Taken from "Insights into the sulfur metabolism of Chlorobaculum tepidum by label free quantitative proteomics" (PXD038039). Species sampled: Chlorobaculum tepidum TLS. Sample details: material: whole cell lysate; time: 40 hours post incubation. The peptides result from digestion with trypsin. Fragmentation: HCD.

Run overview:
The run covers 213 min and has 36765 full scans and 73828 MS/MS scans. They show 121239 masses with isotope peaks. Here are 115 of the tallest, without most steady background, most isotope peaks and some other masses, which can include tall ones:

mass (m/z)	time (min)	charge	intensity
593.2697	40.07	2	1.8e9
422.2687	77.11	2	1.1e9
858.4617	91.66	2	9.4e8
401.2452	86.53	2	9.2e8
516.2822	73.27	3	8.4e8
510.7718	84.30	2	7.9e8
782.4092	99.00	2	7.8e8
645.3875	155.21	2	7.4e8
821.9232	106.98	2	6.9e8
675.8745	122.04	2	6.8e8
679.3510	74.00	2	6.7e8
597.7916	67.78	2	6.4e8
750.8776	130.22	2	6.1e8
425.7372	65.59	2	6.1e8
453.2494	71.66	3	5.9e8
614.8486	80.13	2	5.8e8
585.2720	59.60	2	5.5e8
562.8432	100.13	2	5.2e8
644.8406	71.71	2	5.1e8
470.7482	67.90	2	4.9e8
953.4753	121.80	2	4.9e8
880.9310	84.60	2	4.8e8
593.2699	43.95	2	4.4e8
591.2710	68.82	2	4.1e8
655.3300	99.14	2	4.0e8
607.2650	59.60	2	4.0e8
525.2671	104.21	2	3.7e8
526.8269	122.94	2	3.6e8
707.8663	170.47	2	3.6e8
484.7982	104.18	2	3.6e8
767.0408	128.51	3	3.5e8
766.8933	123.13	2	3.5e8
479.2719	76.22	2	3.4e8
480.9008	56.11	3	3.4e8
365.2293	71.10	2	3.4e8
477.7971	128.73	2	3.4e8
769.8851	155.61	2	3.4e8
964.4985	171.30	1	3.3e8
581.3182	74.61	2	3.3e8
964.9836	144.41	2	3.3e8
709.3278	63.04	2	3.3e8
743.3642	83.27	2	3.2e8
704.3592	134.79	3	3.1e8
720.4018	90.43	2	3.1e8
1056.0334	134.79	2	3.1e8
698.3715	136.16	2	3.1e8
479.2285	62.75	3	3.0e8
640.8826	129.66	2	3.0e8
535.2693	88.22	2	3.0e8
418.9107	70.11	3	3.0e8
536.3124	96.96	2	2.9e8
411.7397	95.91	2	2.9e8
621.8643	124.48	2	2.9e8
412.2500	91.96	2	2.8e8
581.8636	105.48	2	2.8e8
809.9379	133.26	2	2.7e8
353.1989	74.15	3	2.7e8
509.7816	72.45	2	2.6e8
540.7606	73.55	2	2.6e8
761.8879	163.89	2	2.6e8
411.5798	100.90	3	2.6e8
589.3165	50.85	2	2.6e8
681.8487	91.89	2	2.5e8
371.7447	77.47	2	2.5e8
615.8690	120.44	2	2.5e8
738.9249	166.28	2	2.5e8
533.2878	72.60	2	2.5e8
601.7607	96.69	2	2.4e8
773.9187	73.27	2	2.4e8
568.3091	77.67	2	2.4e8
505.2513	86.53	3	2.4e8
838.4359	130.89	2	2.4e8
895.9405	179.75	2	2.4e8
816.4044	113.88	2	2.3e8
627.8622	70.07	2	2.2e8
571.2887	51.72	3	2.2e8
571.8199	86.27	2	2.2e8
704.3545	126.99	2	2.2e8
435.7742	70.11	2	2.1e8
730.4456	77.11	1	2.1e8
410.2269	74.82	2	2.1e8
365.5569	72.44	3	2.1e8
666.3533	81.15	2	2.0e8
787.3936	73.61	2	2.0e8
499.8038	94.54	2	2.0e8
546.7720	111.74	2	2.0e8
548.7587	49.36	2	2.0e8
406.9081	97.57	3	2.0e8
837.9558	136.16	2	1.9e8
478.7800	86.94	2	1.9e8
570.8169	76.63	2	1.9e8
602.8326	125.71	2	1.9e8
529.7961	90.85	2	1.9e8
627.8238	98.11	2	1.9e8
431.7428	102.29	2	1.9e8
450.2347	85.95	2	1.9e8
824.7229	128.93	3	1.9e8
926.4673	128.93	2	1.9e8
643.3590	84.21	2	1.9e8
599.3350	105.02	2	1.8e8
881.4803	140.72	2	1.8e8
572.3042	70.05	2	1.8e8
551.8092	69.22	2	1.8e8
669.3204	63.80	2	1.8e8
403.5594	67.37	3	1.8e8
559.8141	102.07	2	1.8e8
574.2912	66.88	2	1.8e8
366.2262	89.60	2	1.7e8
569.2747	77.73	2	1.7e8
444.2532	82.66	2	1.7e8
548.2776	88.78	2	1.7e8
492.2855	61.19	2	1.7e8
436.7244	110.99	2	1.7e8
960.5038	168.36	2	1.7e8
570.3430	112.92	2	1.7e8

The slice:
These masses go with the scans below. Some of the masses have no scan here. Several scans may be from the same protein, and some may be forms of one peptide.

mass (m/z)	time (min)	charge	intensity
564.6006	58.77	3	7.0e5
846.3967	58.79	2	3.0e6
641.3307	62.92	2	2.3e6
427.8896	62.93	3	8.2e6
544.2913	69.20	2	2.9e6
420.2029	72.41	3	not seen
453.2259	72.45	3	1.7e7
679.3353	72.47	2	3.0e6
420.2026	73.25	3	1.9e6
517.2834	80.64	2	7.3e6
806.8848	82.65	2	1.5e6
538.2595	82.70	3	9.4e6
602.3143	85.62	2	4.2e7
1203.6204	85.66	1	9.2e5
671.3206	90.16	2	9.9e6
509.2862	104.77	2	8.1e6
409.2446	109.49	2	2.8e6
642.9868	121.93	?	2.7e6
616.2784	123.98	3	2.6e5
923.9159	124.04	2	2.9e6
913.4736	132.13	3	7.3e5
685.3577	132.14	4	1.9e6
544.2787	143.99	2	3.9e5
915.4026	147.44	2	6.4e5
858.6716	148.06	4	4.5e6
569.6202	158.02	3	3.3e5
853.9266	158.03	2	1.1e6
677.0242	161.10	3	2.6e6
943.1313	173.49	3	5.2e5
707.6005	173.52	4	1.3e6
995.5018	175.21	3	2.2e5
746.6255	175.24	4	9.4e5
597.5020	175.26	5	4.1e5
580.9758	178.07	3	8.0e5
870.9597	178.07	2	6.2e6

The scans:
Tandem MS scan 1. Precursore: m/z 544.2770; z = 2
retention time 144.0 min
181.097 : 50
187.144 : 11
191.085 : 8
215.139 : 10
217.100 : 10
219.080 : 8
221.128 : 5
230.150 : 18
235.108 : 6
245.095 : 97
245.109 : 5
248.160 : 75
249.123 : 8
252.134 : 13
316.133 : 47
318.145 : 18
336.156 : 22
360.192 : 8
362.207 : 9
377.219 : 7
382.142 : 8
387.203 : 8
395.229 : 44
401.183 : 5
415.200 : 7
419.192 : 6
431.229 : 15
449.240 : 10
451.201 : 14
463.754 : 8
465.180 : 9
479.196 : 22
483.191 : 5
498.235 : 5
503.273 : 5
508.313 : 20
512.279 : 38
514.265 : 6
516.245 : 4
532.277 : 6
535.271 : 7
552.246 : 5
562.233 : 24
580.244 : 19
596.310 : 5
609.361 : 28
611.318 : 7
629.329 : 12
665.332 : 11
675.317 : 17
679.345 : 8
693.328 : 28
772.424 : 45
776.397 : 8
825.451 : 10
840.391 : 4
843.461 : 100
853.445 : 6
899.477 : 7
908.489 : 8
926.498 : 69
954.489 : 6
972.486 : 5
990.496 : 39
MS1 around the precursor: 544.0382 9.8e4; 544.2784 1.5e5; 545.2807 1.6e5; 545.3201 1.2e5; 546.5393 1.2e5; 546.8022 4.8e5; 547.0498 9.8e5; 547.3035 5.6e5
Marked peaks: [(248.160, "y2"), (395.229, "y3"), (508.313, "y4"), (609.361, "y5"), (772.424, "y6"), (843.461, "y7"), (990.496, "y8"), (245.095, "b2"), (316.133, "b3"), (479.196, "b4"), (580.244, "b5"), (693.328, "b6"), (840.391, "b7"), (230.150, "y2-H2O"), (377.219, "y3-H2O"), (825.451, "y7-H2O"), (926.498, "y8-CH4SO"), (972.486, "y8-H2O"), (181.097, "b2-CH4SO"), (252.134, "b3-CH4SO"), (415.200, "b4-CH4SO"), (516.245, "b5-CH4SO"), (562.233, "b5-H2O"), (629.329, "b6-CH4SO"), (675.317, "b6-H2O"), (776.397, "b7-CH4SO"), (217.100, "a2"), (451.201, "a4"), (552.246, "a5"), (665.332, "a6"), (512.279, "p-CH4SO²⁺"), (535.271, "p-H2O²⁺"), (187.144, "TL-CO internal"), (191.085, "M[Oxidation]A-CO internal"), (215.139, "TL internal"), (219.080, "M[Oxidation]A internal"), (221.128, "FT-CO internal"), (235.108, "AY internal"), (249.123, "FT internal"), (318.145, "AYT-H2O internal"), (336.156, "AYT internal"), (362.207, "TLF internal"), (382.142, "M[Oxidation]AY internal"), (449.240, "AYTL internal"), (483.191, "M[Oxidation]AYT internal")]
Sequences that fit:
  PM[Oxidation]AYTLFTK	99%
From: Transketolase (tkt, Q8KBB9)

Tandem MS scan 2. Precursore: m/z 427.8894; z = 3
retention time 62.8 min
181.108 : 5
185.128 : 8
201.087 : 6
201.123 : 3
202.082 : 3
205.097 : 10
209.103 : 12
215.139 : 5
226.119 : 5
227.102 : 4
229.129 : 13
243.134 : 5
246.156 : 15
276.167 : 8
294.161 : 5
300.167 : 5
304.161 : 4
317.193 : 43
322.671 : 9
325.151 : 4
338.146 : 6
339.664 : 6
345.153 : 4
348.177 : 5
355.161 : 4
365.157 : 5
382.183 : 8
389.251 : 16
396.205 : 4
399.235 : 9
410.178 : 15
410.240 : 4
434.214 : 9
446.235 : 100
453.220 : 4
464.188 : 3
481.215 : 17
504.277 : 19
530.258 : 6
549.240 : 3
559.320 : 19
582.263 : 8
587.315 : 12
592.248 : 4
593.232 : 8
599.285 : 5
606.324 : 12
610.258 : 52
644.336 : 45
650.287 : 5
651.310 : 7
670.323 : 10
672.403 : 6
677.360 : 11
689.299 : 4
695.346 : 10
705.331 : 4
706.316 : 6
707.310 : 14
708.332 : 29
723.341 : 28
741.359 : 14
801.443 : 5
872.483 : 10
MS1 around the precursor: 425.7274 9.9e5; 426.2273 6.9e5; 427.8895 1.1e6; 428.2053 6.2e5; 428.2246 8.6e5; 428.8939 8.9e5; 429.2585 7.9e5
Marked peaks: [(246.156, "y2"), (317.193, "y3"), (446.235, "y4"), (559.320, "y5"), (672.403, "y6"), (801.443, "y7"), (872.483, "y8"), (202.082, "b2"), (410.178, "b4"), (481.215, "b5"), (610.258, "b6"), (723.341, "b7"), (229.129, "y2-NH3"), (300.167, "y3-NH3"), (464.188, "b5-NH3"), (592.248, "b6-H2O"), (593.232, "b6-NH3"), (705.331, "b7-H2O"), (706.316, "b7-NH3"), (382.183, "a4"), (453.220, "a5"), (582.263, "a6"), (695.346, "a7"), (181.108, "AH-CO internal"), (201.087, "AE internal"), (209.103, "AH internal"), (215.139, "EL-CO internal"), (243.134, "EL internal"), (338.146, "HAE internal")]
Sequences that fit:
  SNAHAELIEAAR	99%
From: Transcriptional regulator (CT1002, Q8KDP3)

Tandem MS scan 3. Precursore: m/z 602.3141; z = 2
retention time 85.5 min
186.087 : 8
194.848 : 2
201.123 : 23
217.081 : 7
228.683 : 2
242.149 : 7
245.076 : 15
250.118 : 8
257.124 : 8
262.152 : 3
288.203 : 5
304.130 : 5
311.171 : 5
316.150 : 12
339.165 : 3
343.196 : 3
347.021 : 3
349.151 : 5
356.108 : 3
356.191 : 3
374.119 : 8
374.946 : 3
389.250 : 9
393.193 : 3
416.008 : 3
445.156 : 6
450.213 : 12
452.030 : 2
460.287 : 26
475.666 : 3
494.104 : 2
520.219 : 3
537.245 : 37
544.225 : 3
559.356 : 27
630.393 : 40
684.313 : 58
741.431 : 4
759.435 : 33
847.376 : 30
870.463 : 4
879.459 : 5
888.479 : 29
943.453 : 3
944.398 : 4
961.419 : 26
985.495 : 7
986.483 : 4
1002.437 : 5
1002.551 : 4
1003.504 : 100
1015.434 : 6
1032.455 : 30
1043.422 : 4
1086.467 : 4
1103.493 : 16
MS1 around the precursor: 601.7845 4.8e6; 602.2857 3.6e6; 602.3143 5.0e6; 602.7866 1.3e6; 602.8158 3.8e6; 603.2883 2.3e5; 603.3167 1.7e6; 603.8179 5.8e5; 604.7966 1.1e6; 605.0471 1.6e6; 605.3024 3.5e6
Marked peaks: [(288.203, "y2"), (389.250, "y3"), (460.287, "y4"), (559.356, "y5"), (630.393, "y6"), (759.435, "y7"), (888.479, "y8"), (1003.504, "y9"), (201.123, "b2"), (316.150, "b3"), (741.431, "y7-H2O"), (870.463, "y8-H2O"), (985.495, "y9-H2O"), (986.483, "y9-NH3"), (217.081, "DE-CO internal"), (245.076, "DE internal"), (343.196, "AVAT internal"), (356.108, "DEE-H2O internal"), (374.119, "DEE internal"), (445.156, "DEEA internal")]
Sequences that fit:
  SIDEEAVATIR	99%
From: Transketolase (tkt, Q8KBB9)
Likely interfering peptide: VAANYFSGMSR, 2+, precursor 601.78. Ions: b3 242.149, y2 262.152, b4 356.191, y3 393.193, y4 450.213, y5 537.245, y6 684.313, y7 847.376, y8 961.419, y9 1032.455, y10 1103.493

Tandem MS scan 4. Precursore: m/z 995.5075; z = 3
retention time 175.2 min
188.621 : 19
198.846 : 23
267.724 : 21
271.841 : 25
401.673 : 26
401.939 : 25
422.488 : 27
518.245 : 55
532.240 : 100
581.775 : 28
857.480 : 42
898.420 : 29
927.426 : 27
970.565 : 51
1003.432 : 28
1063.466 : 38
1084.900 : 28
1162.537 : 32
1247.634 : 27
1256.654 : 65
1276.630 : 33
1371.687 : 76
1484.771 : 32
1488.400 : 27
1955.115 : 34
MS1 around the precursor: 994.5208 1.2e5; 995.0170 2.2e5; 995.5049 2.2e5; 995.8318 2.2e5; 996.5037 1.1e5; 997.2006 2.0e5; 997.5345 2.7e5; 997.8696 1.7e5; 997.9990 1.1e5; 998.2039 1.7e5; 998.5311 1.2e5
Marked peaks: [(857.480, "y8"), (970.565, "y9"), (1256.654, "y12"), (1371.687, "y13"), (1484.771, "y14"), (1063.466, "b8"), (532.240, "b8²⁺"), (1162.537, "b9"), (581.775, "b9²⁺")]
Sequences that fit:
  RYEAYGWHVLSHIDGNDLAAIEQAVR selected as M+1	90%
From: Transketolase (tkt, Q8KBB9)

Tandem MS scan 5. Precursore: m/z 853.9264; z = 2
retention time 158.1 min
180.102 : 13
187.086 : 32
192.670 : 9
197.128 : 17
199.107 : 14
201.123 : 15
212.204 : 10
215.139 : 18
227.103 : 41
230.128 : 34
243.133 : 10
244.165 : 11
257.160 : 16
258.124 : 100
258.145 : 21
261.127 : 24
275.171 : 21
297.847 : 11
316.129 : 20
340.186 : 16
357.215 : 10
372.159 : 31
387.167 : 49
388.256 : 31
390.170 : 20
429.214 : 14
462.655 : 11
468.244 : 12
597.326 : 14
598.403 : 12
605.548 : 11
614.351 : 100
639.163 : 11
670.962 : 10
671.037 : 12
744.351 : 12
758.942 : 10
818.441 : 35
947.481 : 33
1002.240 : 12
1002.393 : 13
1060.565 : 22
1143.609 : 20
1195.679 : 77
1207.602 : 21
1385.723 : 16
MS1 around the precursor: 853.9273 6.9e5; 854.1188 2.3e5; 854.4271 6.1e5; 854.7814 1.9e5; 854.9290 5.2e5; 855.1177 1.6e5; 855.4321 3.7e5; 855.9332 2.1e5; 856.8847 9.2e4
Marked peaks: [(275.171, "y2"), (388.256, "y3"), (614.351, "y5"), (818.441, "y7"), (947.481, "y8"), (1060.565, "y9"), (1207.602, "y10"), (258.124, "b2"), (387.167, "b3"), (257.160, "y2-H2O"), (258.145, "y2-NH3"), (597.326, "y5-NH3"), (1143.609, "y10-CH4SO"), (1385.723, "y12-CH4SO"), (230.128, "a2"), (199.107, "PE-CO internal"), (215.139, "EI-CO internal"), (227.103, "PE internal"), (243.133, "EI internal"), (261.127, "IM[Oxidation] internal"), (316.129, "WE internal"), (340.186, "PEI internal"), (372.159, "EIM[Oxidation]-H2O internal"), (390.170, "EIM[Oxidation] internal"), (429.214, "WEI internal"), (468.244, "PEIQ internal")]
Sequences that fit:
  AWEIM[Oxidation]LEGFPEIQK	99%
From: Transcriptional regulator (CT1002, Q8KDP3)

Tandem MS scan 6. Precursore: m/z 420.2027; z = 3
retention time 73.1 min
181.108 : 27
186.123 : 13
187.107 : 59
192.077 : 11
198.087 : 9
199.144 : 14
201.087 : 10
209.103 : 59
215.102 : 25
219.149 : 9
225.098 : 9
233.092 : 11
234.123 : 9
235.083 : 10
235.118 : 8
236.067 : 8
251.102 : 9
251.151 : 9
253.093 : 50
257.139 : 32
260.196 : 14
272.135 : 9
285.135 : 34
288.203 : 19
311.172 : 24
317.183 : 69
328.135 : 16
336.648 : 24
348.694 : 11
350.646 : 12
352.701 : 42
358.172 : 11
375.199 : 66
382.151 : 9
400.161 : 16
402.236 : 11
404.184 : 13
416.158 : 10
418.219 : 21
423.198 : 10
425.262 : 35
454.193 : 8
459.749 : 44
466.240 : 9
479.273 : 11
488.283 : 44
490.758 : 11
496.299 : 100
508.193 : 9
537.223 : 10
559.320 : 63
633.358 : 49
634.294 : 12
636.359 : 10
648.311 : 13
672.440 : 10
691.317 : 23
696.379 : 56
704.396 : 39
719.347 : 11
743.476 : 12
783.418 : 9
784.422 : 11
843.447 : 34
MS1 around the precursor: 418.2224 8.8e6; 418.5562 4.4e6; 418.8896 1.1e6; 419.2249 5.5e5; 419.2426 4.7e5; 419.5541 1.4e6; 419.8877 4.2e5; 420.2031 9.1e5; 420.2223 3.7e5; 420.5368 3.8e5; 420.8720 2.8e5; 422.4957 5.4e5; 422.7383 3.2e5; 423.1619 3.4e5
Marked peaks: [(375.199, "y3"), (488.283, "y4"), (559.320, "y5"), (696.379, "y6"), (348.694, "y6²⁺"), (843.447, "y7"), (490.758, "y8²⁺"), (416.158, "b3"), (350.646, "b5²⁺"), (358.172, "y3-NH3"), (251.102, "a2"), (400.161, "DHF internal"), (537.223, "DHFH internal")]
Sequences that fit:
  YDHFHAIAER	99%
From: Transketolase (tkt, Q8KBB9)

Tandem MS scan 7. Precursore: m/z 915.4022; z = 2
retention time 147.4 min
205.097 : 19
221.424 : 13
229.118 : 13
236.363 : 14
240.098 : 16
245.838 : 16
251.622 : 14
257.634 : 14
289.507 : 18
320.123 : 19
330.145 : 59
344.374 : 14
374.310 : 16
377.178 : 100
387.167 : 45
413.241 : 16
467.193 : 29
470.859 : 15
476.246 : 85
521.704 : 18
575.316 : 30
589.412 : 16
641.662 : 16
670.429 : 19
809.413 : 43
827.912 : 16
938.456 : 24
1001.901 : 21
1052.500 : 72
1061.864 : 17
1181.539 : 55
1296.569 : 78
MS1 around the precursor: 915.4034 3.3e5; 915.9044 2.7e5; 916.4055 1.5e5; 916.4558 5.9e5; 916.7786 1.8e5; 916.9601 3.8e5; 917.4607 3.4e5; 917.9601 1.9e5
Marked peaks: [(377.178, "y3"), (476.246, "y4"), (575.316, "y5"), (809.413, "y7"), (938.456, "y8"), (1052.500, "y9"), (1181.539, "y10"), (1296.569, "y11"), (330.145, "b3"), (387.167, "b4"), (205.097, "FG internal"), (320.123, "GFD internal"), (467.193, "FGFD internal")]
Sequences that fit:
  [Gln->pyro-Glu]-QAFGFDENESFVVSDR	99%
From: Transketolase (tkt, Q8KBB9)

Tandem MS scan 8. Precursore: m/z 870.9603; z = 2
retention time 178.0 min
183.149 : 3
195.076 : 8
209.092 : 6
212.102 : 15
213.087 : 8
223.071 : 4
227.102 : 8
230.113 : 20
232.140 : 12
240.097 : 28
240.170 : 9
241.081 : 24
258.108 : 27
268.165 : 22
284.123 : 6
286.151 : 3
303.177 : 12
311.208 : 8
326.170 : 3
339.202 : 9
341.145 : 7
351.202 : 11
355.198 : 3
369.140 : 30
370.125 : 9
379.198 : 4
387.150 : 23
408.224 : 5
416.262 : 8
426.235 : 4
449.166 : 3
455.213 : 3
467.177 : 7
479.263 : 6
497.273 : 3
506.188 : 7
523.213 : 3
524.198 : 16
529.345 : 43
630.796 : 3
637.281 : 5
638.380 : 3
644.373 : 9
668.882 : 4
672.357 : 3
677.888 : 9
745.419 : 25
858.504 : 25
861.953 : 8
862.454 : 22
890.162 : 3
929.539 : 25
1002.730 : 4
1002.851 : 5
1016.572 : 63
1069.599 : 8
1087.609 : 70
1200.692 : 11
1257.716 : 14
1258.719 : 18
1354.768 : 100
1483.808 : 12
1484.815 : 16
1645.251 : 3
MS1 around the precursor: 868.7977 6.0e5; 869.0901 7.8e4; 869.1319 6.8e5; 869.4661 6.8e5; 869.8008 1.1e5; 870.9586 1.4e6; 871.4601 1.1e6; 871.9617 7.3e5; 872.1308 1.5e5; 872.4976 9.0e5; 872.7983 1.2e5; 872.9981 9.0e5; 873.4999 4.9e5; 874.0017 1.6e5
Marked peaks: [(232.140, "y2"), (303.177, "y3"), (416.262, "y4"), (529.345, "y5"), (644.373, "y6"), (745.419, "y7"), (858.504, "y8"), (929.539, "y9"), (1016.572, "y10"), (1087.609, "y11"), (1200.692, "y12"), (1257.716, "y13"), (1354.768, "y14"), (677.888, "y14²⁺"), (1483.808, "y15"), (258.108, "b2"), (387.150, "b3"), (286.151, "y3-NH3"), (1069.599, "y11-H2O"), (668.882, "y14-H2O²⁺"), (240.097, "b2-H2O"), (241.081, "b2-NH3"), (369.140, "b3-H2O"), (370.125, "b3-NH3"), (467.177, "b4-NH3"), (523.213, "b5-H2O"), (524.198, "b5-NH3"), (637.281, "b6-NH3"), (230.113, "a2"), (861.953, "p-H2O²⁺"), (862.454, "p-NH3²⁺"), (209.092, "EP-H2O internal"), (227.102, "EP internal"), (268.165, "PGL internal"), (284.123, "EPG internal"), (339.202, "PGLA internal"), (426.235, "PGLAS internal"), (497.273, "PGLASA internal"), (1258.719, "y13 isotope"), (1484.815, "y15 isotope")]
Sequences that fit:
  QEEPGLASALTDLLAGR	99%
From: Transketolase (tkt, Q8KBB9)

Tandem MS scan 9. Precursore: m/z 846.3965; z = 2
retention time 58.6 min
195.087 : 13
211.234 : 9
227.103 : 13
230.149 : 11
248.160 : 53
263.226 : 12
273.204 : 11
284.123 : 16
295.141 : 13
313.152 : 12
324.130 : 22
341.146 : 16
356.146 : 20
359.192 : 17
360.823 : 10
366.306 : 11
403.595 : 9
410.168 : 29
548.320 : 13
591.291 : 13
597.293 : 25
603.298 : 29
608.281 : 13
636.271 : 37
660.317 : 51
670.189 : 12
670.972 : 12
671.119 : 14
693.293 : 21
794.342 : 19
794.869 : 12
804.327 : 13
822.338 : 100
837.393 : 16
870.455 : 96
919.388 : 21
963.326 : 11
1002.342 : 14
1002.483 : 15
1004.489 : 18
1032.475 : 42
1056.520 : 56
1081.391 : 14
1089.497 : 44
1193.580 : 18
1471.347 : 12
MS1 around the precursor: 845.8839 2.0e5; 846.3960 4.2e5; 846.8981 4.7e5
Marked peaks: [(248.160, "y2"), (603.298, "y5"), (660.317, "y6"), (870.455, "y8"), (1056.520, "y10"), (1193.580, "y11"), (597.293, "y11²⁺"), (341.146, "b4"), (636.271, "b7"), (693.293, "b8"), (822.338, "b9"), (919.388, "b10"), (1032.475, "b11"), (1089.497, "b12"), (230.149, "y2-H2O"), (359.192, "y3-H2O"), (410.168, "b5-H2O"), (804.327, "b9-H2O"), (313.152, "a4"), (608.281, "a7"), (794.342, "a9"), (837.393, "p-H2O²⁺"), (195.087, "HG internal"), (227.103, "EP internal"), (284.123, "GEP internal"), (324.130, "HGE internal"), (356.146, "PEE internal")]
Sequences that fit:
  [Gln->pyro-Glu]-QGTASAHGEPLGPEETK	99%
From: Transketolase (tkt, Q8KBB9)

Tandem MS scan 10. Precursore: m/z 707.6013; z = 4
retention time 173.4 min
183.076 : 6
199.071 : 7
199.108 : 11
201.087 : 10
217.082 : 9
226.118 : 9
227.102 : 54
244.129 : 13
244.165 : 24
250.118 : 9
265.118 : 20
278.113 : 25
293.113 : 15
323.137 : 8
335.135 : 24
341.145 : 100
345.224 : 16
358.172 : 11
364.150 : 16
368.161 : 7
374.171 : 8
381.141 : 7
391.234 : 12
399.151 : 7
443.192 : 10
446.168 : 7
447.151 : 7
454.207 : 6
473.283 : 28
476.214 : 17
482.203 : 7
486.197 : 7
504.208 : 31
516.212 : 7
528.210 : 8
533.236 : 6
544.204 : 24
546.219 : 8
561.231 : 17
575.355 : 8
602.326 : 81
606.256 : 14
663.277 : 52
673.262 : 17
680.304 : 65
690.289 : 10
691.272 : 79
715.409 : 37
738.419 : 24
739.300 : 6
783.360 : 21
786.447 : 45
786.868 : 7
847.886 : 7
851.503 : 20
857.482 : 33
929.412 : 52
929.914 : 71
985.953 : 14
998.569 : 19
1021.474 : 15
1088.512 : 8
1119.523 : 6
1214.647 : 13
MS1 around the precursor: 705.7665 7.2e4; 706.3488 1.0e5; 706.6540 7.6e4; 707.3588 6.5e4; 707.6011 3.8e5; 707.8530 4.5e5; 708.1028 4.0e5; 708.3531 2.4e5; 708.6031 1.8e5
Marked peaks: [(345.224, "y3"), (473.283, "y4"), (602.326, "y5"), (715.409, "y6"), (786.447, "y7"), (857.482, "y8"), (293.113, "b2"), (364.150, "b3"), (1119.523, "b9"), (929.412, "b16²⁺"), (985.953, "b17²⁺"), (1021.474, "b18²⁺"), (265.118, "a2"), (929.914, "b16²⁺ isotope")]
Sequences that fit:
  YEAYGWHVLSHIDGNDLAAIEQAVR	90%
From: Transketolase (tkt, Q8KBB9)
Likely interfering peptide: EASEFLYALFPK, 2+, precursor 707.87. Ions: b2 201.087, y2 244.165, y3 391.234, y5 575.355, y6 738.419, y7 851.503, y8 998.569, y10 1214.647

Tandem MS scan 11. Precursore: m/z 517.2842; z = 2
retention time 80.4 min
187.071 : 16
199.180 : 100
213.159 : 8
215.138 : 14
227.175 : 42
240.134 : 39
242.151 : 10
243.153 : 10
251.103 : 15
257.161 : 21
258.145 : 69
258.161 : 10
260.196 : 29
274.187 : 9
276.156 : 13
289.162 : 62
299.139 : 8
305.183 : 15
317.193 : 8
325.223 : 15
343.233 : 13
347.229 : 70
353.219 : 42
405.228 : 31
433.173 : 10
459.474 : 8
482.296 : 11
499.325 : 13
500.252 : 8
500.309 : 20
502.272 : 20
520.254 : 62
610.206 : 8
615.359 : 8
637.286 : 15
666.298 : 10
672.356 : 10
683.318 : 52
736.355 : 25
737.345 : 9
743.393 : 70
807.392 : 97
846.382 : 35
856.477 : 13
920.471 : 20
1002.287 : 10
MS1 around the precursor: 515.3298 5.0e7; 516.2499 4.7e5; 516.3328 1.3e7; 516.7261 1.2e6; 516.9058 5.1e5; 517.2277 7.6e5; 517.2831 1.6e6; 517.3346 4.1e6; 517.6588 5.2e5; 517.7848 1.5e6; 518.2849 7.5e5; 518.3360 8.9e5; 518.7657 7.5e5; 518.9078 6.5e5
Marked peaks: [(276.156, "y2"), (637.286, "y5"), (736.355, "y6"), (807.392, "y7"), (920.471, "y8"), (227.175, "b2"), (258.145, "y2-H2O"), (672.356, "y6-CH4SO"), (743.393, "y7-CH4SO"), (856.477, "y8-CH4SO"), (199.180, "a2"), (433.173, "AVDM[Oxidation] internal")]
Sequences that fit:
  LLAVDM[Oxidation]VEK	99%
From: Transketolase (tkt, Q8KBB9)

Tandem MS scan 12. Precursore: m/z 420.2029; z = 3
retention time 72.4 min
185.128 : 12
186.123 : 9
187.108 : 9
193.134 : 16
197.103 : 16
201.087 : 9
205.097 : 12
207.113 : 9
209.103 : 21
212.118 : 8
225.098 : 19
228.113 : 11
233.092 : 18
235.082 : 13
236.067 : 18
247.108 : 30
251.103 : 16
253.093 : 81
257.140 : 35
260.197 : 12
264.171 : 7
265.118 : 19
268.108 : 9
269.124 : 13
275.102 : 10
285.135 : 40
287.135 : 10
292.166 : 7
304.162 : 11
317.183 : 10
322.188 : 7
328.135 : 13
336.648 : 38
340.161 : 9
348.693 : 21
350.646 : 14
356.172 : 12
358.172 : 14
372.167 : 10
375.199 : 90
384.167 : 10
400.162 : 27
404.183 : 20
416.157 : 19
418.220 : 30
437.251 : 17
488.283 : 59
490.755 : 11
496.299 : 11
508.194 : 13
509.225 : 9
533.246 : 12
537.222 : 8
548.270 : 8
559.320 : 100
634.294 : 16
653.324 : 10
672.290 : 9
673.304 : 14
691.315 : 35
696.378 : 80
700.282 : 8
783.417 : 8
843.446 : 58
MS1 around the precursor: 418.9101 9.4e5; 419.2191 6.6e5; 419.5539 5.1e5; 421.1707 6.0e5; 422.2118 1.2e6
The same precursor as scan 6. Recurring here: scan 6's b5²⁺, y3, y4, y5, y6, y6²⁺, y7 and y8²⁺.
Marked peaks: [(304.162, "y2"), (375.199, "y3"), (488.283, "y4"), (559.320, "y5"), (696.378, "y6"), (348.693, "y6²⁺"), (843.446, "y7"), (490.755, "y8²⁺"), (548.270, "y9²⁺"), (416.157, "b3"), (700.282, "b5"), (350.646, "b5²⁺"), (287.135, "y2-NH3"), (358.172, "y3-NH3"), (251.103, "a2"), (672.290, "a5"), (322.188, "HAI internal"), (356.172, "FHA internal"), (400.162, "DHF internal"), (537.222, "DHFH internal")]
Sequences that fit:
  YDHFHAIAER	99%
From: Transketolase (tkt, Q8KBB9)

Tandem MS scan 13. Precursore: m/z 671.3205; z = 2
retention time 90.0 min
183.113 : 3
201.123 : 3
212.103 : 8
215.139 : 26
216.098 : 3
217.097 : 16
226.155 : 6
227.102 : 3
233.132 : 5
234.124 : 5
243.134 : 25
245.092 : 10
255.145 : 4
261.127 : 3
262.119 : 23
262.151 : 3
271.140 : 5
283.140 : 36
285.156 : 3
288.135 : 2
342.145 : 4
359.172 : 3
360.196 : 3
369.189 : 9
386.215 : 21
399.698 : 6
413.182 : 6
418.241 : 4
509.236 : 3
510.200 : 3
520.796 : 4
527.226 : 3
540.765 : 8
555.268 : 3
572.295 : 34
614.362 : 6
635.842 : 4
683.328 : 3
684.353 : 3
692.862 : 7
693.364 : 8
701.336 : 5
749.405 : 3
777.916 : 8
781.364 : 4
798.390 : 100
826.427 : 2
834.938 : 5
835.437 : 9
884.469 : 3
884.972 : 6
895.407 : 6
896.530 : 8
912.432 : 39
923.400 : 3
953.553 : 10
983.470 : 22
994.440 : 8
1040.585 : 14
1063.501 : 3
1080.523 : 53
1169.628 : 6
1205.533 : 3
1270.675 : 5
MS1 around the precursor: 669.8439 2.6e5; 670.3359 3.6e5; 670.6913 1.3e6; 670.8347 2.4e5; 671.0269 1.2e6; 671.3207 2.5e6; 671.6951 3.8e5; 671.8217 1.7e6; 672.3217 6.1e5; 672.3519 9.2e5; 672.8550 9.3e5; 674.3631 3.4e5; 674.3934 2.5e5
Marked peaks: [(386.215, "y3"), (572.295, "y4"), (701.336, "y5"), (798.390, "y6"), (399.698, "y6²⁺"), (912.432, "y7"), (983.470, "y8"), (1080.523, "y9"), (540.765, "y9²⁺"), (262.119, "b2"), (359.172, "b3"), (369.189, "y3-NH3"), (555.268, "y4-NH3"), (683.328, "y5-H2O"), (781.364, "y6-NH3"), (895.407, "y7-NH3"), (1063.501, "y9-NH3"), (245.092, "b2-NH3"), (342.145, "b3-NH3"), (413.182, "b4-NH3"), (527.226, "b5-NH3"), (234.124, "a2"), (212.103, "NP internal"), (227.102, "PE internal"), (283.140, "NPA internal"), (509.236, "PANPE internal")]
Sequences that fit:
  FNPANPEWPNR	99%
From: Transketolase (tkt, Q8KBB9)
Likely interfering peptide: IEVNGLNTESGPKGPVGVSR, 3+, precursor 670.69. Ions: b2 243.134, y2 262.151, y4 418.241, y6 614.362, y9 896.530, y10 953.553, y11 1040.585, y12 1169.628, y13 1270.675

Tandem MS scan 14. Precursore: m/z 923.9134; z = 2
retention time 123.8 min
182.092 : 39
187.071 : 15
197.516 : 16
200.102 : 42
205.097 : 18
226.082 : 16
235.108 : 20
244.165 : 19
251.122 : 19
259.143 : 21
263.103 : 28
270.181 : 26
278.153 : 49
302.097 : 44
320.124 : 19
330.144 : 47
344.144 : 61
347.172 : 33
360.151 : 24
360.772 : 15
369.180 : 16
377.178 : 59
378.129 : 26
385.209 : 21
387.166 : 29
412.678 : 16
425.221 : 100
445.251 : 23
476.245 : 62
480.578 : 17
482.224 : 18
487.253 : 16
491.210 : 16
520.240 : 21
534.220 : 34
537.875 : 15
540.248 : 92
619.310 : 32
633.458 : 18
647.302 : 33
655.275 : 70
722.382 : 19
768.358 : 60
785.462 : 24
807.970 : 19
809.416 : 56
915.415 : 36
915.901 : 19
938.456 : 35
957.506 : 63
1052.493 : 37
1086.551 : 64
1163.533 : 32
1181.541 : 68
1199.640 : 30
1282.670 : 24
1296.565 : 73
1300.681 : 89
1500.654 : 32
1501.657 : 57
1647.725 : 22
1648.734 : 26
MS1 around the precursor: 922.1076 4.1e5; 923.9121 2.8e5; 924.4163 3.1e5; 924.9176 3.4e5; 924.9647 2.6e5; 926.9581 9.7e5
Compared with scan 7, this peptide measures about 17.02 Da heavier. The peaks in common include that scan's y3, y4, y7, y8, y9, y10 and y11. Moved by the same mass: scan 7's b3 to 347.172.
Marked peaks: [(377.178, "y3"), (476.245, "y4"), (722.382, "y6"), (809.416, "y7"), (938.456, "y8"), (1052.493, "y9"), (1181.541, "y10"), (1296.565, "y11"), (1500.654, "y13"), (1647.725, "y14"), (200.102, "b2"), (347.172, "b3"), (360.151, "y3-NH3"), (1163.533, "y10-H2O"), (182.092, "b2-H2O"), (330.144, "b3-NH3"), (387.166, "b4-NH3"), (320.124, "GFD internal"), (1501.657, "y13 isotope"), (1648.734, "y14 isotope")]
Sequences that fit:
  QAFGFDENESFVVSDR	99%
From: Transketolase (tkt, Q8KBB9)

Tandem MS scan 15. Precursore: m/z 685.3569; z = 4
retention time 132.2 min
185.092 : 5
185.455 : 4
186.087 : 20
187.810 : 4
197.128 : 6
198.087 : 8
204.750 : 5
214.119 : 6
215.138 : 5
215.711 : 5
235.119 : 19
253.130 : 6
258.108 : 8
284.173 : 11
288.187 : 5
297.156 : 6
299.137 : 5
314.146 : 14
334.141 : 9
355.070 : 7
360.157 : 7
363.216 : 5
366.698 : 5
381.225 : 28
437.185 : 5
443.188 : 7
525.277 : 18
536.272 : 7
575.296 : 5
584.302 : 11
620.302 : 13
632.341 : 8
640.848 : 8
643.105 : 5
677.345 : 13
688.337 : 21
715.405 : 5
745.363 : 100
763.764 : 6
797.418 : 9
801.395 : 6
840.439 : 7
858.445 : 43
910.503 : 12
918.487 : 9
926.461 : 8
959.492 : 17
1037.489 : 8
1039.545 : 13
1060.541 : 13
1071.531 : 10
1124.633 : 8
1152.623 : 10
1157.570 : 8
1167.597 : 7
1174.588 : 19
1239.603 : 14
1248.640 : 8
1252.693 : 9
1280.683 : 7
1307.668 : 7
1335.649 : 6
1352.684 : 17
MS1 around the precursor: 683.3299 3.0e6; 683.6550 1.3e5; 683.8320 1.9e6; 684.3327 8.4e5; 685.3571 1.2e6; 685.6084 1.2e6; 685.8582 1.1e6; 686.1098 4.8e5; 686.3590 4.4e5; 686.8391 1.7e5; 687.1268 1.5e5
Marked peaks: [(284.173, "y2"), (381.225, "y3"), (525.277, "y5"), (688.337, "y6"), (745.363, "y7"), (858.445, "y8"), (959.492, "y9"), (1060.541, "y10"), (1174.588, "y11"), (186.087, "b2"), (314.146, "b3"), (443.188, "b4"), (1239.603, "b11"), (620.302, "b11²⁺"), (1352.684, "b12"), (363.216, "y3-H2O"), (840.439, "y8-H2O"), (1157.570, "y11-NH3"), (1335.649, "b12-NH3"), (185.092, "PS internal"), (197.128, "TI-H2O internal"), (214.119, "VN internal"), (215.138, "TI internal"), (235.119, "PH internal"), (258.108, "QE internal")]
Sequences that fit:
  NAQEIDDRPSLIIVNTTIGYGSPHK	99%
From: Transketolase (tkt, Q8KBB9)

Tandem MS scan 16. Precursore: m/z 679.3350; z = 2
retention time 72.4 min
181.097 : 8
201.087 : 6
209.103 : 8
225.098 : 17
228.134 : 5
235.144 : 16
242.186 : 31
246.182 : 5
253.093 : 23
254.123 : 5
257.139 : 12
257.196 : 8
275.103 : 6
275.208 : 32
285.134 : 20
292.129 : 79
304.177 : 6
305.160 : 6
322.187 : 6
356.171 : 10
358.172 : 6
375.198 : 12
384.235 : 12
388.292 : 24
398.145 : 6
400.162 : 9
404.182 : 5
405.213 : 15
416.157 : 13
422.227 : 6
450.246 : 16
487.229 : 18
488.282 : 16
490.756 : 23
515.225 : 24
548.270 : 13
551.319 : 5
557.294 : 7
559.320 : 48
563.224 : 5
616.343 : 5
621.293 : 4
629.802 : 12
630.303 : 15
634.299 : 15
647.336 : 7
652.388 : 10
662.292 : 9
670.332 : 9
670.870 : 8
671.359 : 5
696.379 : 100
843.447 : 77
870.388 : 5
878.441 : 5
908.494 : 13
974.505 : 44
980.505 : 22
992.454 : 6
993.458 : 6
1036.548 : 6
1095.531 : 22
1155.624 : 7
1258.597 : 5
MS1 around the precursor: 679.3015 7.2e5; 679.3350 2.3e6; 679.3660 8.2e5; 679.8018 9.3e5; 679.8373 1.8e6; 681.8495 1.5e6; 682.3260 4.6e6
Against scan 12, this peptide measures about 99.07 Da heavier. Shared peaks include that scan's y3, y4, y5, y6, y7, y8²⁺ and y9²⁺. Shifted by that mass: scan 12's b3 to 515.225 (b4 here).
Marked peaks: [(375.198, "y3"), (488.282, "y4"), (559.320, "y5"), (696.379, "y6"), (843.447, "y7"), (422.227, "y7²⁺"), (980.505, "y8"), (490.756, "y8²⁺"), (1095.531, "y9"), (548.270, "y9²⁺"), (1258.597, "y10"), (629.802, "y10²⁺"), (515.225, "b4"), (662.292, "b5"), (870.388, "b7"), (358.172, "y3-NH3"), (621.293, "y10-NH3²⁺"), (235.144, "a2"), (487.229, "a4"), (634.299, "a5"), (670.332, "p-H2O²⁺"), (201.087, "AE internal"), (209.103, "HA internal"), (225.098, "DH-CO internal"), (253.093, "DH internal"), (257.139, "HF-CO internal"), (285.134, "HF internal"), (356.171, "FHA internal"), (400.162, "DHF internal"), (416.157, "YDH internal"), (563.224, "YDHF internal"), (630.303, "y10²⁺ isotope")]
Sequences that fit:
  VYDHFHAIAER	99%
From: Transketolase (tkt, Q8KBB9)
Likely interfering peptide: LNRPAQVEAGFR, 2+, precursor 679.37. Ions: b2 228.134, y2 322.187, b3 384.235, y4 450.246, b8 908.494, y9 974.505, b10 1036.548

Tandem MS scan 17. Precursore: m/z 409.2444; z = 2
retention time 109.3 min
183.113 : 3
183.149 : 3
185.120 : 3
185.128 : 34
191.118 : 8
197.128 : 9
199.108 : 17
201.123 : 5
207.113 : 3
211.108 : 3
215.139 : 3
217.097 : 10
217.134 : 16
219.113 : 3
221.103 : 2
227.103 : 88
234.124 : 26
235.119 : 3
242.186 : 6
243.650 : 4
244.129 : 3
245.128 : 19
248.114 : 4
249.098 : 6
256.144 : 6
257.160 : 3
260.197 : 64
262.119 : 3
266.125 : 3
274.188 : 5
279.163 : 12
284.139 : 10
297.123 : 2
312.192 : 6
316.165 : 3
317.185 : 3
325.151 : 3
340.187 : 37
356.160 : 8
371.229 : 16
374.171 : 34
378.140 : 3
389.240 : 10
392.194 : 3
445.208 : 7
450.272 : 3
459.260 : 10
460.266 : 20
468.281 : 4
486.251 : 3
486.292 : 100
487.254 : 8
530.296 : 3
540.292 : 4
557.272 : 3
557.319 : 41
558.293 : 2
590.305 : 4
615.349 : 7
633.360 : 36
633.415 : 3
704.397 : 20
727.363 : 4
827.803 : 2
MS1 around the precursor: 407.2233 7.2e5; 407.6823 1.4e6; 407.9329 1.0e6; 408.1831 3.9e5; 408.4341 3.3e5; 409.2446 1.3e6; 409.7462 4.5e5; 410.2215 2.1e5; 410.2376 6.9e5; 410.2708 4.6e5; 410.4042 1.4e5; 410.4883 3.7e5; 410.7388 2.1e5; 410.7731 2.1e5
Marked peaks: [(260.197, "y2"), (389.240, "y3"), (486.292, "y4"), (243.650, "y4²⁺"), (633.360, "y5"), (317.185, "y5²⁺"), (704.397, "y6"), (185.128, "b2"), (558.293, "b5"), (242.186, "y2-H2O"), (371.229, "y3-H2O"), (468.281, "y4-H2O"), (615.349, "y5-H2O"), (530.296, "a5"), (316.165, "AFP internal"), (340.187, "PEI internal"), (356.160, "FPE-H2O internal"), (374.171, "FPE internal"), (445.208, "AFPE internal"), (487.254, "FPEI internal")]
Sequences that fit:
  LAFPEIK	99%
From: Transcriptional regulator (CT1002, Q8KDP3)

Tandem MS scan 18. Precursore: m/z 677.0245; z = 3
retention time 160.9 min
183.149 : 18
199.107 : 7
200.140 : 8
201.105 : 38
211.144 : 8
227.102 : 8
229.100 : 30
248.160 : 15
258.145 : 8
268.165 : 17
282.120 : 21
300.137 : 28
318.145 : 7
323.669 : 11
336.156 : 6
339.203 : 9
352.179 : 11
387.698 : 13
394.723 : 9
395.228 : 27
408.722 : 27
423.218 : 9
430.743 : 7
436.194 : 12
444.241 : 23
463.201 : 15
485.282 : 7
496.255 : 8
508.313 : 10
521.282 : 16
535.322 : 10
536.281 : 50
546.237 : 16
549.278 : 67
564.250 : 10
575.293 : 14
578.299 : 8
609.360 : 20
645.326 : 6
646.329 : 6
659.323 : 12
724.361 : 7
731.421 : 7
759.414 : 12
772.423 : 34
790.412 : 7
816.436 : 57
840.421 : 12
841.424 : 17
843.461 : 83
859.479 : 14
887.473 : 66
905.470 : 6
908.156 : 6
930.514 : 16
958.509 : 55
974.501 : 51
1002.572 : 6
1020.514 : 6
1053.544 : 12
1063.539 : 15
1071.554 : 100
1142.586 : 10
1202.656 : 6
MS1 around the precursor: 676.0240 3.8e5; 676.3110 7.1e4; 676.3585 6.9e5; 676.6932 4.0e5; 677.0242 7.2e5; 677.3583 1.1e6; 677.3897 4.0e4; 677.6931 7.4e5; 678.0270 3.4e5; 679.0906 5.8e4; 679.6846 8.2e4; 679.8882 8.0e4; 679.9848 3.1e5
Against scan 1, this peptide measures about 941.51 Da heavier. Recurring here: that scan's y2, y3, y4, y5, y6 and y7.
Marked peaks: [(248.160, "y2"), (395.228, "y3"), (508.313, "y4"), (609.360, "y5"), (772.423, "y6"), (843.461, "y7"), (974.501, "y8"), (1071.554, "y9"), (536.281, "y9²⁺"), (1142.586, "y10"), (282.120, "b3"), (436.194, "b5"), (549.278, "b6"), (646.329, "b7"), (323.669, "b7²⁺"), (759.414, "b8"), (816.436, "b9"), (408.722, "b9²⁺"), (887.473, "b10"), (444.241, "b10²⁺"), (958.509, "b11"), (1053.544, "y9-H2O"), (521.282, "a6"), (731.421, "a8"), (859.479, "a10"), (930.514, "a11"), (183.149, "LP-CO internal"), (201.105, "PM-CO internal"), (211.144, "LP internal"), (229.100, "PM internal"), (268.165, "PGL internal"), (300.137, "APM internal"), (318.145, "AYT-H2O internal"), (336.156, "AYT internal"), (339.203, "PLGA internal"), (463.201, "PMAY internal"), (535.322, "PGLPLG internal"), (564.250, "PMAYT internal")]
Sequences that fit:
  SGHPGLPLGAAPMAYTLFTK	99%
From: Transketolase (tkt, Q8KBB9)

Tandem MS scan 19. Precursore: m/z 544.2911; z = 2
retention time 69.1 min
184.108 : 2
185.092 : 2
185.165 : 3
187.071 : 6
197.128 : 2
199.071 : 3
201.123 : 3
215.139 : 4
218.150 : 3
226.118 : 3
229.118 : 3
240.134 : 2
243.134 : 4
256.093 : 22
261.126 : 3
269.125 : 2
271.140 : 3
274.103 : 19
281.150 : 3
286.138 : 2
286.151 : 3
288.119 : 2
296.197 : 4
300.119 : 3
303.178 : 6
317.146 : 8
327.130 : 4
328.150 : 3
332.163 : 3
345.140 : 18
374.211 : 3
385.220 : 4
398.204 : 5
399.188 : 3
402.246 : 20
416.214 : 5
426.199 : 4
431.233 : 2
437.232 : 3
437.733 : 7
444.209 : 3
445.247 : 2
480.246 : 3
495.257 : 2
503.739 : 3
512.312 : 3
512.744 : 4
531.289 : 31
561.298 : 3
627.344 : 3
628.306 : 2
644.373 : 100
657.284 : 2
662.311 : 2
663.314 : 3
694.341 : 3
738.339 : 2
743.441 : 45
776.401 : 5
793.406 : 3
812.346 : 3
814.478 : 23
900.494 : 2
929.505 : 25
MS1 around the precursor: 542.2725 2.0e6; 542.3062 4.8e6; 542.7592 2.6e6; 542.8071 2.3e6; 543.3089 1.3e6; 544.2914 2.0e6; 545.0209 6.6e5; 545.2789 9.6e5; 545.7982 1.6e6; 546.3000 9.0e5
Marked peaks: [(303.178, "y2"), (402.246, "y3"), (531.289, "y4"), (644.373, "y5"), (743.441, "y6"), (814.478, "y7"), (929.505, "y8"), (274.103, "b3"), (345.140, "b4"), (444.209, "b5"), (286.151, "y2-NH3"), (385.220, "y3-NH3"), (627.344, "y5-NH3"), (256.093, "b3-H2O"), (327.130, "b4-H2O"), (426.199, "b5-H2O"), (317.146, "a4"), (416.214, "a5"), (187.071, "DA internal"), (201.123, "EV-CO internal"), (215.139, "LE-CO internal"), (229.118, "EV internal"), (243.134, "LE internal"), (286.138, "DAV internal"), (288.119, "TDA internal")]
Sequences that fit:
  GTDAVLEVQR	99%
From: Transcriptional regulator (CT1002, Q8KDP3)

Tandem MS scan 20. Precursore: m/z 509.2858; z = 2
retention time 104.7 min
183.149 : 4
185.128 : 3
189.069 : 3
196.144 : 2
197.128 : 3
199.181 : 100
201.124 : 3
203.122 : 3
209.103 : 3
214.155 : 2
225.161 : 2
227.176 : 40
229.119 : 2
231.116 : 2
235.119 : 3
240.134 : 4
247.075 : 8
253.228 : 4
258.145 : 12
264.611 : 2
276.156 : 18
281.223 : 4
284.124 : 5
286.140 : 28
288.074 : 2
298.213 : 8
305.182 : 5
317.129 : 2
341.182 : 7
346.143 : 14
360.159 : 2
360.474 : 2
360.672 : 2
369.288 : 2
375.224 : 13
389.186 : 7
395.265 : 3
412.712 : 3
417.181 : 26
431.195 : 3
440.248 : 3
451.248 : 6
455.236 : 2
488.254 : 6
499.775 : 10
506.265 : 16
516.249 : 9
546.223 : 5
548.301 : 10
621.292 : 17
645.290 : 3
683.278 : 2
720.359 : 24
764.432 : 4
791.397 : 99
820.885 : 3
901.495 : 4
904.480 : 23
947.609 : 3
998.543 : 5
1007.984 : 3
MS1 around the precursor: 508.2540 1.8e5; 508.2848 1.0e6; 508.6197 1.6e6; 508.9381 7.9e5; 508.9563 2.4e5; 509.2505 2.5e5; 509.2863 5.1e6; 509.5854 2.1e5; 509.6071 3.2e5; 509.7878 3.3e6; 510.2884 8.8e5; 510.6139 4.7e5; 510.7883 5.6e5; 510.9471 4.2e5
Relative to scan 11, this peptide measures about 16.00 Da lighter. Shared peaks include that scan's b2 and y2. Moved by the same mass: that scan's y5 to 621.292, y6 to 720.359, y7 to 791.397, y8 to 904.480.
Marked peaks: [(276.156, "y2"), (375.224, "y3"), (506.265, "y4"), (621.292, "y5"), (720.359, "y6"), (791.397, "y7"), (904.480, "y8"), (227.176, "b2"), (298.213, "b3"), (258.145, "y2-H2O"), (488.254, "y4-H2O"), (199.181, "a2"), (185.128, "LA internal"), (201.124, "VE-CO internal"), (203.122, "MV-CO internal"), (229.119, "VE internal"), (231.116, "MV internal"), (247.075, "DM internal"), (286.140, "AVD internal"), (346.143, "VDM internal"), (360.159, "MVE internal"), (417.181, "AVDM internal")]
Sequences that fit:
  LLAVDMVEK	99%
From: Transketolase (tkt, Q8KBB9)
Likely interfering peptide: GMQLPPHAQFIGTK, 3+, precursor 508.94. Ions: b2 189.069, y3 305.182, b3 317.129, y7 764.432, y8 901.495, y9 998.543

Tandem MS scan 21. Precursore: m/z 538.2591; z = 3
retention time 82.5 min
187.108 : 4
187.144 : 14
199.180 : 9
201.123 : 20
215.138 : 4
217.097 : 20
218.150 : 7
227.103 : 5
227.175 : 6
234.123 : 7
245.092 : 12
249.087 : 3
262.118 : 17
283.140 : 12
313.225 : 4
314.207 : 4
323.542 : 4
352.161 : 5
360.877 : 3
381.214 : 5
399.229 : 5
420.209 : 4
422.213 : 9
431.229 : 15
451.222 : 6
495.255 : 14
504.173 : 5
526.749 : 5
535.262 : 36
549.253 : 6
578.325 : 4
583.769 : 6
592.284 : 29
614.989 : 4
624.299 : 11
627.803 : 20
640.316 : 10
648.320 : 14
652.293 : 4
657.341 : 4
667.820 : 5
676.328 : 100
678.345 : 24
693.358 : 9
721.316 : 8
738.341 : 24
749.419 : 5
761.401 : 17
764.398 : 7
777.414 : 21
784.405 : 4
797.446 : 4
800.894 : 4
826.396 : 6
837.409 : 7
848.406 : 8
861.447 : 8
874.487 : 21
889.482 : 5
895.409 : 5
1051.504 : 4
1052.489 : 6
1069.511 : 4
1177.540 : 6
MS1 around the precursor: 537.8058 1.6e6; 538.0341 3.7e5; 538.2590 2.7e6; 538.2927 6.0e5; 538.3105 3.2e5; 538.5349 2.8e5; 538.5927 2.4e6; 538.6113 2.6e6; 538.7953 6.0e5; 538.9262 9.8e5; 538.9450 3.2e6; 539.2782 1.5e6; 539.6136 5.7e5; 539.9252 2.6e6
Against scan 13, this peptide measures about 271.13 Da heavier. The peaks in common include that scan's b2. Moved by the same mass, divided by the ion's charge: that scan's y3 to 657.341 (y5 here), y6 to 1069.511 (y8 here), y6²⁺ to 535.262 (y8²⁺ here), y9²⁺ to 676.328 (y11²⁺ here).
Marked peaks: [(657.341, "y5"), (422.213, "y6²⁺"), (1069.511, "y8"), (535.262, "y8²⁺"), (592.284, "y9²⁺"), (627.803, "y10²⁺"), (676.328, "y11²⁺"), (451.222, "y11³⁺"), (262.118, "b2"), (640.316, "y5-NH3"), (826.396, "y6-NH3"), (1051.504, "y8-H2O"), (1052.489, "y8-NH3"), (526.749, "y8-NH3²⁺"), (583.769, "y9-NH3²⁺"), (667.820, "y11-NH3²⁺"), (245.092, "b2-NH3"), (234.123, "a2"), (227.103, "PE internal"), (283.140, "NPA internal")]
Sequences that fit:
  FNPANPEWPNRDR	99%
From: Transketolase (tkt, Q8KBB9)
Likely interfering peptide: KLASYDVVNEGGYAK, 3+, precursor 538.61. Ions: y2 218.150, b3 313.225, y3 381.214, y5 495.255, y6 624.299, b6 678.345, y7 738.341, b7 777.414, y8 837.409

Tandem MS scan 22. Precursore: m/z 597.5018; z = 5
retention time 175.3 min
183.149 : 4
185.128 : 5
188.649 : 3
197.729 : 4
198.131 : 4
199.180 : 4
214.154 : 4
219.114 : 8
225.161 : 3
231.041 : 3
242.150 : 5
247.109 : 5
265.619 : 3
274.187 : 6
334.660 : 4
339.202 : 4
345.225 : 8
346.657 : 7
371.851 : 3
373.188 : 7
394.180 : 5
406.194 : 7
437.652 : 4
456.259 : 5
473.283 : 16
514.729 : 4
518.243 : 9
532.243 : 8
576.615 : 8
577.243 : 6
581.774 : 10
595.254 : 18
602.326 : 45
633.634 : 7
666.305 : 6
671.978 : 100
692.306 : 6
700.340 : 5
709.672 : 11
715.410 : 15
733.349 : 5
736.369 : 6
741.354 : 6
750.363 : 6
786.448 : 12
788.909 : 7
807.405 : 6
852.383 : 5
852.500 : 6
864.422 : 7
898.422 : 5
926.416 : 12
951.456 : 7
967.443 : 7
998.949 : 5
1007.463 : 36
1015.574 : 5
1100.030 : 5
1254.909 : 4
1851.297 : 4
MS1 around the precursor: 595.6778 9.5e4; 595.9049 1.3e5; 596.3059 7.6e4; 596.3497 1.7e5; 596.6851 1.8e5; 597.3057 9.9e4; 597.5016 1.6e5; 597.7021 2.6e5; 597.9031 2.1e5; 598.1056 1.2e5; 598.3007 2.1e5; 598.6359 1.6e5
Relative to scan 10, this peptide measures about 156.10 Da heavier. Recurring here: scan 10's y3, y4, y5, y6 and y7. Shifted by that mass, divided by the ion's charge: that scan's b16²⁺ to 1007.463 (b17²⁺ here).
Marked peaks: [(274.187, "y2"), (345.225, "y3"), (473.283, "y4"), (602.326, "y5"), (715.410, "y6"), (786.448, "y7"), (926.416, "b7"), (532.243, "b8²⁺"), (581.774, "b9²⁺"), (750.363, "b12²⁺"), (864.422, "b14²⁺"), (576.615, "b14³⁺"), (633.634, "b16³⁺"), (1007.463, "b17²⁺"), (671.978, "b17³⁺"), (709.672, "b18³⁺"), (733.349, "b19³⁺"), (456.259, "y4-NH3"), (741.354, "b12-H2O²⁺"), (998.949, "b17-NH3²⁺"), (898.422, "a7"), (185.128, "LA internal")]
Sequences that fit:
  RYEAYGWHVLSHIDGNDLAAIEQAVR	99%
From: Transketolase (tkt, Q8KBB9)

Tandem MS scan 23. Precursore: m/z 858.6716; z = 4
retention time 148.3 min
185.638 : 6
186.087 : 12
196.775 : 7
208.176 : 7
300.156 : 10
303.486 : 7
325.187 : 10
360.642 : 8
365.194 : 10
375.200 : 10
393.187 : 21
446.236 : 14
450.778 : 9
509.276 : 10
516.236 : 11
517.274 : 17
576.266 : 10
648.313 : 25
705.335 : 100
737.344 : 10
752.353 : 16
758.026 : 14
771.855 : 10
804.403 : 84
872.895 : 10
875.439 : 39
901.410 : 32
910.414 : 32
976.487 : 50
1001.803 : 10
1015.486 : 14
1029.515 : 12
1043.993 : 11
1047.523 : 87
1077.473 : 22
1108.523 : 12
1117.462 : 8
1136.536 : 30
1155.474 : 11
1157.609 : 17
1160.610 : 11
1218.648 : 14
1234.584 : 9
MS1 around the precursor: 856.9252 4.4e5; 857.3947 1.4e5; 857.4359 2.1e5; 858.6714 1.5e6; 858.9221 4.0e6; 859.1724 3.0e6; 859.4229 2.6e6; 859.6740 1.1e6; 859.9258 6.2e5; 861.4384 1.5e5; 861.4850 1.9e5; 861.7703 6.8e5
Marked peaks: [(375.200, "y3"), (446.236, "y4"), (517.274, "y5"), (648.313, "y6"), (705.335, "y7"), (804.403, "y8"), (875.439, "y9"), (976.487, "y10"), (1047.523, "y11"), (1160.610, "y12"), (393.187, "b4"), (1077.473, "b10"), (910.414, "b18²⁺"), (1015.486, "b20²⁺"), (1043.993, "b21²⁺"), (1136.536, "b23²⁺"), (758.026, "b23³⁺"), (1029.515, "y11-H2O"), (771.855, "b15-H2O²⁺"), (872.895, "b17-H2O²⁺"), (901.410, "b18-H2O²⁺"), (365.194, "a4"), (186.087, "GQ internal"), (325.187, "GPLG internal")]
Sequences that fit:
  TPGHPEYGHTPGVETTTGPLGQGIATAVGMAAAER	90%
From: Transketolase (tkt, Q8KBB9)

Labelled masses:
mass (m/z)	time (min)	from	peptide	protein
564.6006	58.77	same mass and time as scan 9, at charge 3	[Gln->pyro-Glu]-QGTASAHGEPLGPEETK	tkt
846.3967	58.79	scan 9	[Gln->pyro-Glu]-QGTASAHGEPLGPEETK	tkt
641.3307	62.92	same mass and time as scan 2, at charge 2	SNAHAELIEAAR	Transcriptional regulator (Q8KDP3)
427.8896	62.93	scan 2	SNAHAELIEAAR	Transcriptional regulator (Q8KDP3)
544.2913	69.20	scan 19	GTDAVLEVQR	Transcriptional regulator (Q8KDP3)
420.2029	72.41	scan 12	YDHFHAIAER	tkt
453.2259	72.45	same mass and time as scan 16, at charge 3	VYDHFHAIAER	tkt
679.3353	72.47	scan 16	VYDHFHAIAER	tkt
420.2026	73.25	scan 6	YDHFHAIAER	tkt
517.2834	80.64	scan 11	LLAVDM[Oxidation]VEK	tkt
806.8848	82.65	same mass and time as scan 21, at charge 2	FNPANPEWPNRDR	tkt
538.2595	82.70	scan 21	FNPANPEWPNRDR	tkt
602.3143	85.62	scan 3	SIDEEAVATIR	tkt
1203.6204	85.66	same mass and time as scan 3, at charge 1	SIDEEAVATIR	tkt
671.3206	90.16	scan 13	FNPANPEWPNR	tkt
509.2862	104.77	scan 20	LLAVDMVEK	tkt
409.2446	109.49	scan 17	LAFPEIK	Transcriptional regulator (Q8KDP3)
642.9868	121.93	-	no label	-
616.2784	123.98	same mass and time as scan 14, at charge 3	QAFGFDENESFVVSDR	tkt
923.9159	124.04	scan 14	QAFGFDENESFVVSDR	tkt
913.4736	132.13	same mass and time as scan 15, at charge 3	NAQEIDDRPSLIIVNTTIGYGSPHK	tkt
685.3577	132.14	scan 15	NAQEIDDRPSLIIVNTTIGYGSPHK	tkt
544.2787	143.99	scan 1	PM[Oxidation]AYTLFTK	tkt
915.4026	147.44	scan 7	[Gln->pyro-Glu]-QAFGFDENESFVVSDR	tkt
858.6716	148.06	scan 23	TPGHPEYGHTPGVETTTGPLGQGIATAVGMAAAER	tkt
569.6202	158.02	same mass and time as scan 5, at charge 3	AWEIM[Oxidation]LEGFPEIQK	Transcriptional regulator (Q8KDP3)
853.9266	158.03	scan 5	AWEIM[Oxidation]LEGFPEIQK	Transcriptional regulator (Q8KDP3)
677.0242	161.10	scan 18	SGHPGLPLGAAPMAYTLFTK	tkt
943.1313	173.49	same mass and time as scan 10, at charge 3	YEAYGWHVLSHIDGNDLAAIEQAVR	tkt
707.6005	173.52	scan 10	YEAYGWHVLSHIDGNDLAAIEQAVR	tkt
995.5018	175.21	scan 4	RYEAYGWHVLSHIDGNDLAAIEQAVR selected as M+1	tkt
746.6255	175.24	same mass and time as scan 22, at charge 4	RYEAYGWHVLSHIDGNDLAAIEQAVR	tkt
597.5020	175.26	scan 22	RYEAYGWHVLSHIDGNDLAAIEQAVR	tkt
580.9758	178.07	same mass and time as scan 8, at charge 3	QEEPGLASALTDLLAGR	tkt
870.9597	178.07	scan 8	QEEPGLASALTDLLAGR	tkt

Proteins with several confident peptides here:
- Scans 1, 3, 4, 6, 7, 8, 9, 10, 11, 12, 13, 14, 15, 16, 18, 20, 21, 22 and 23: 15 peptides of Transketolase (tkt, Q8KBB9). These scans cover residues 23-42, 45-64, 68-80, 118-152, 225-292, 296-322 and 339-355 of its 688 residues.
- Scans 2, 5, 17 and 19: 4 peptides of Transcriptional regulator (CT1002, Q8KDP3). These scans cover residues 12-23, 41-54, 93-102 and 132-138 of its 171 residues.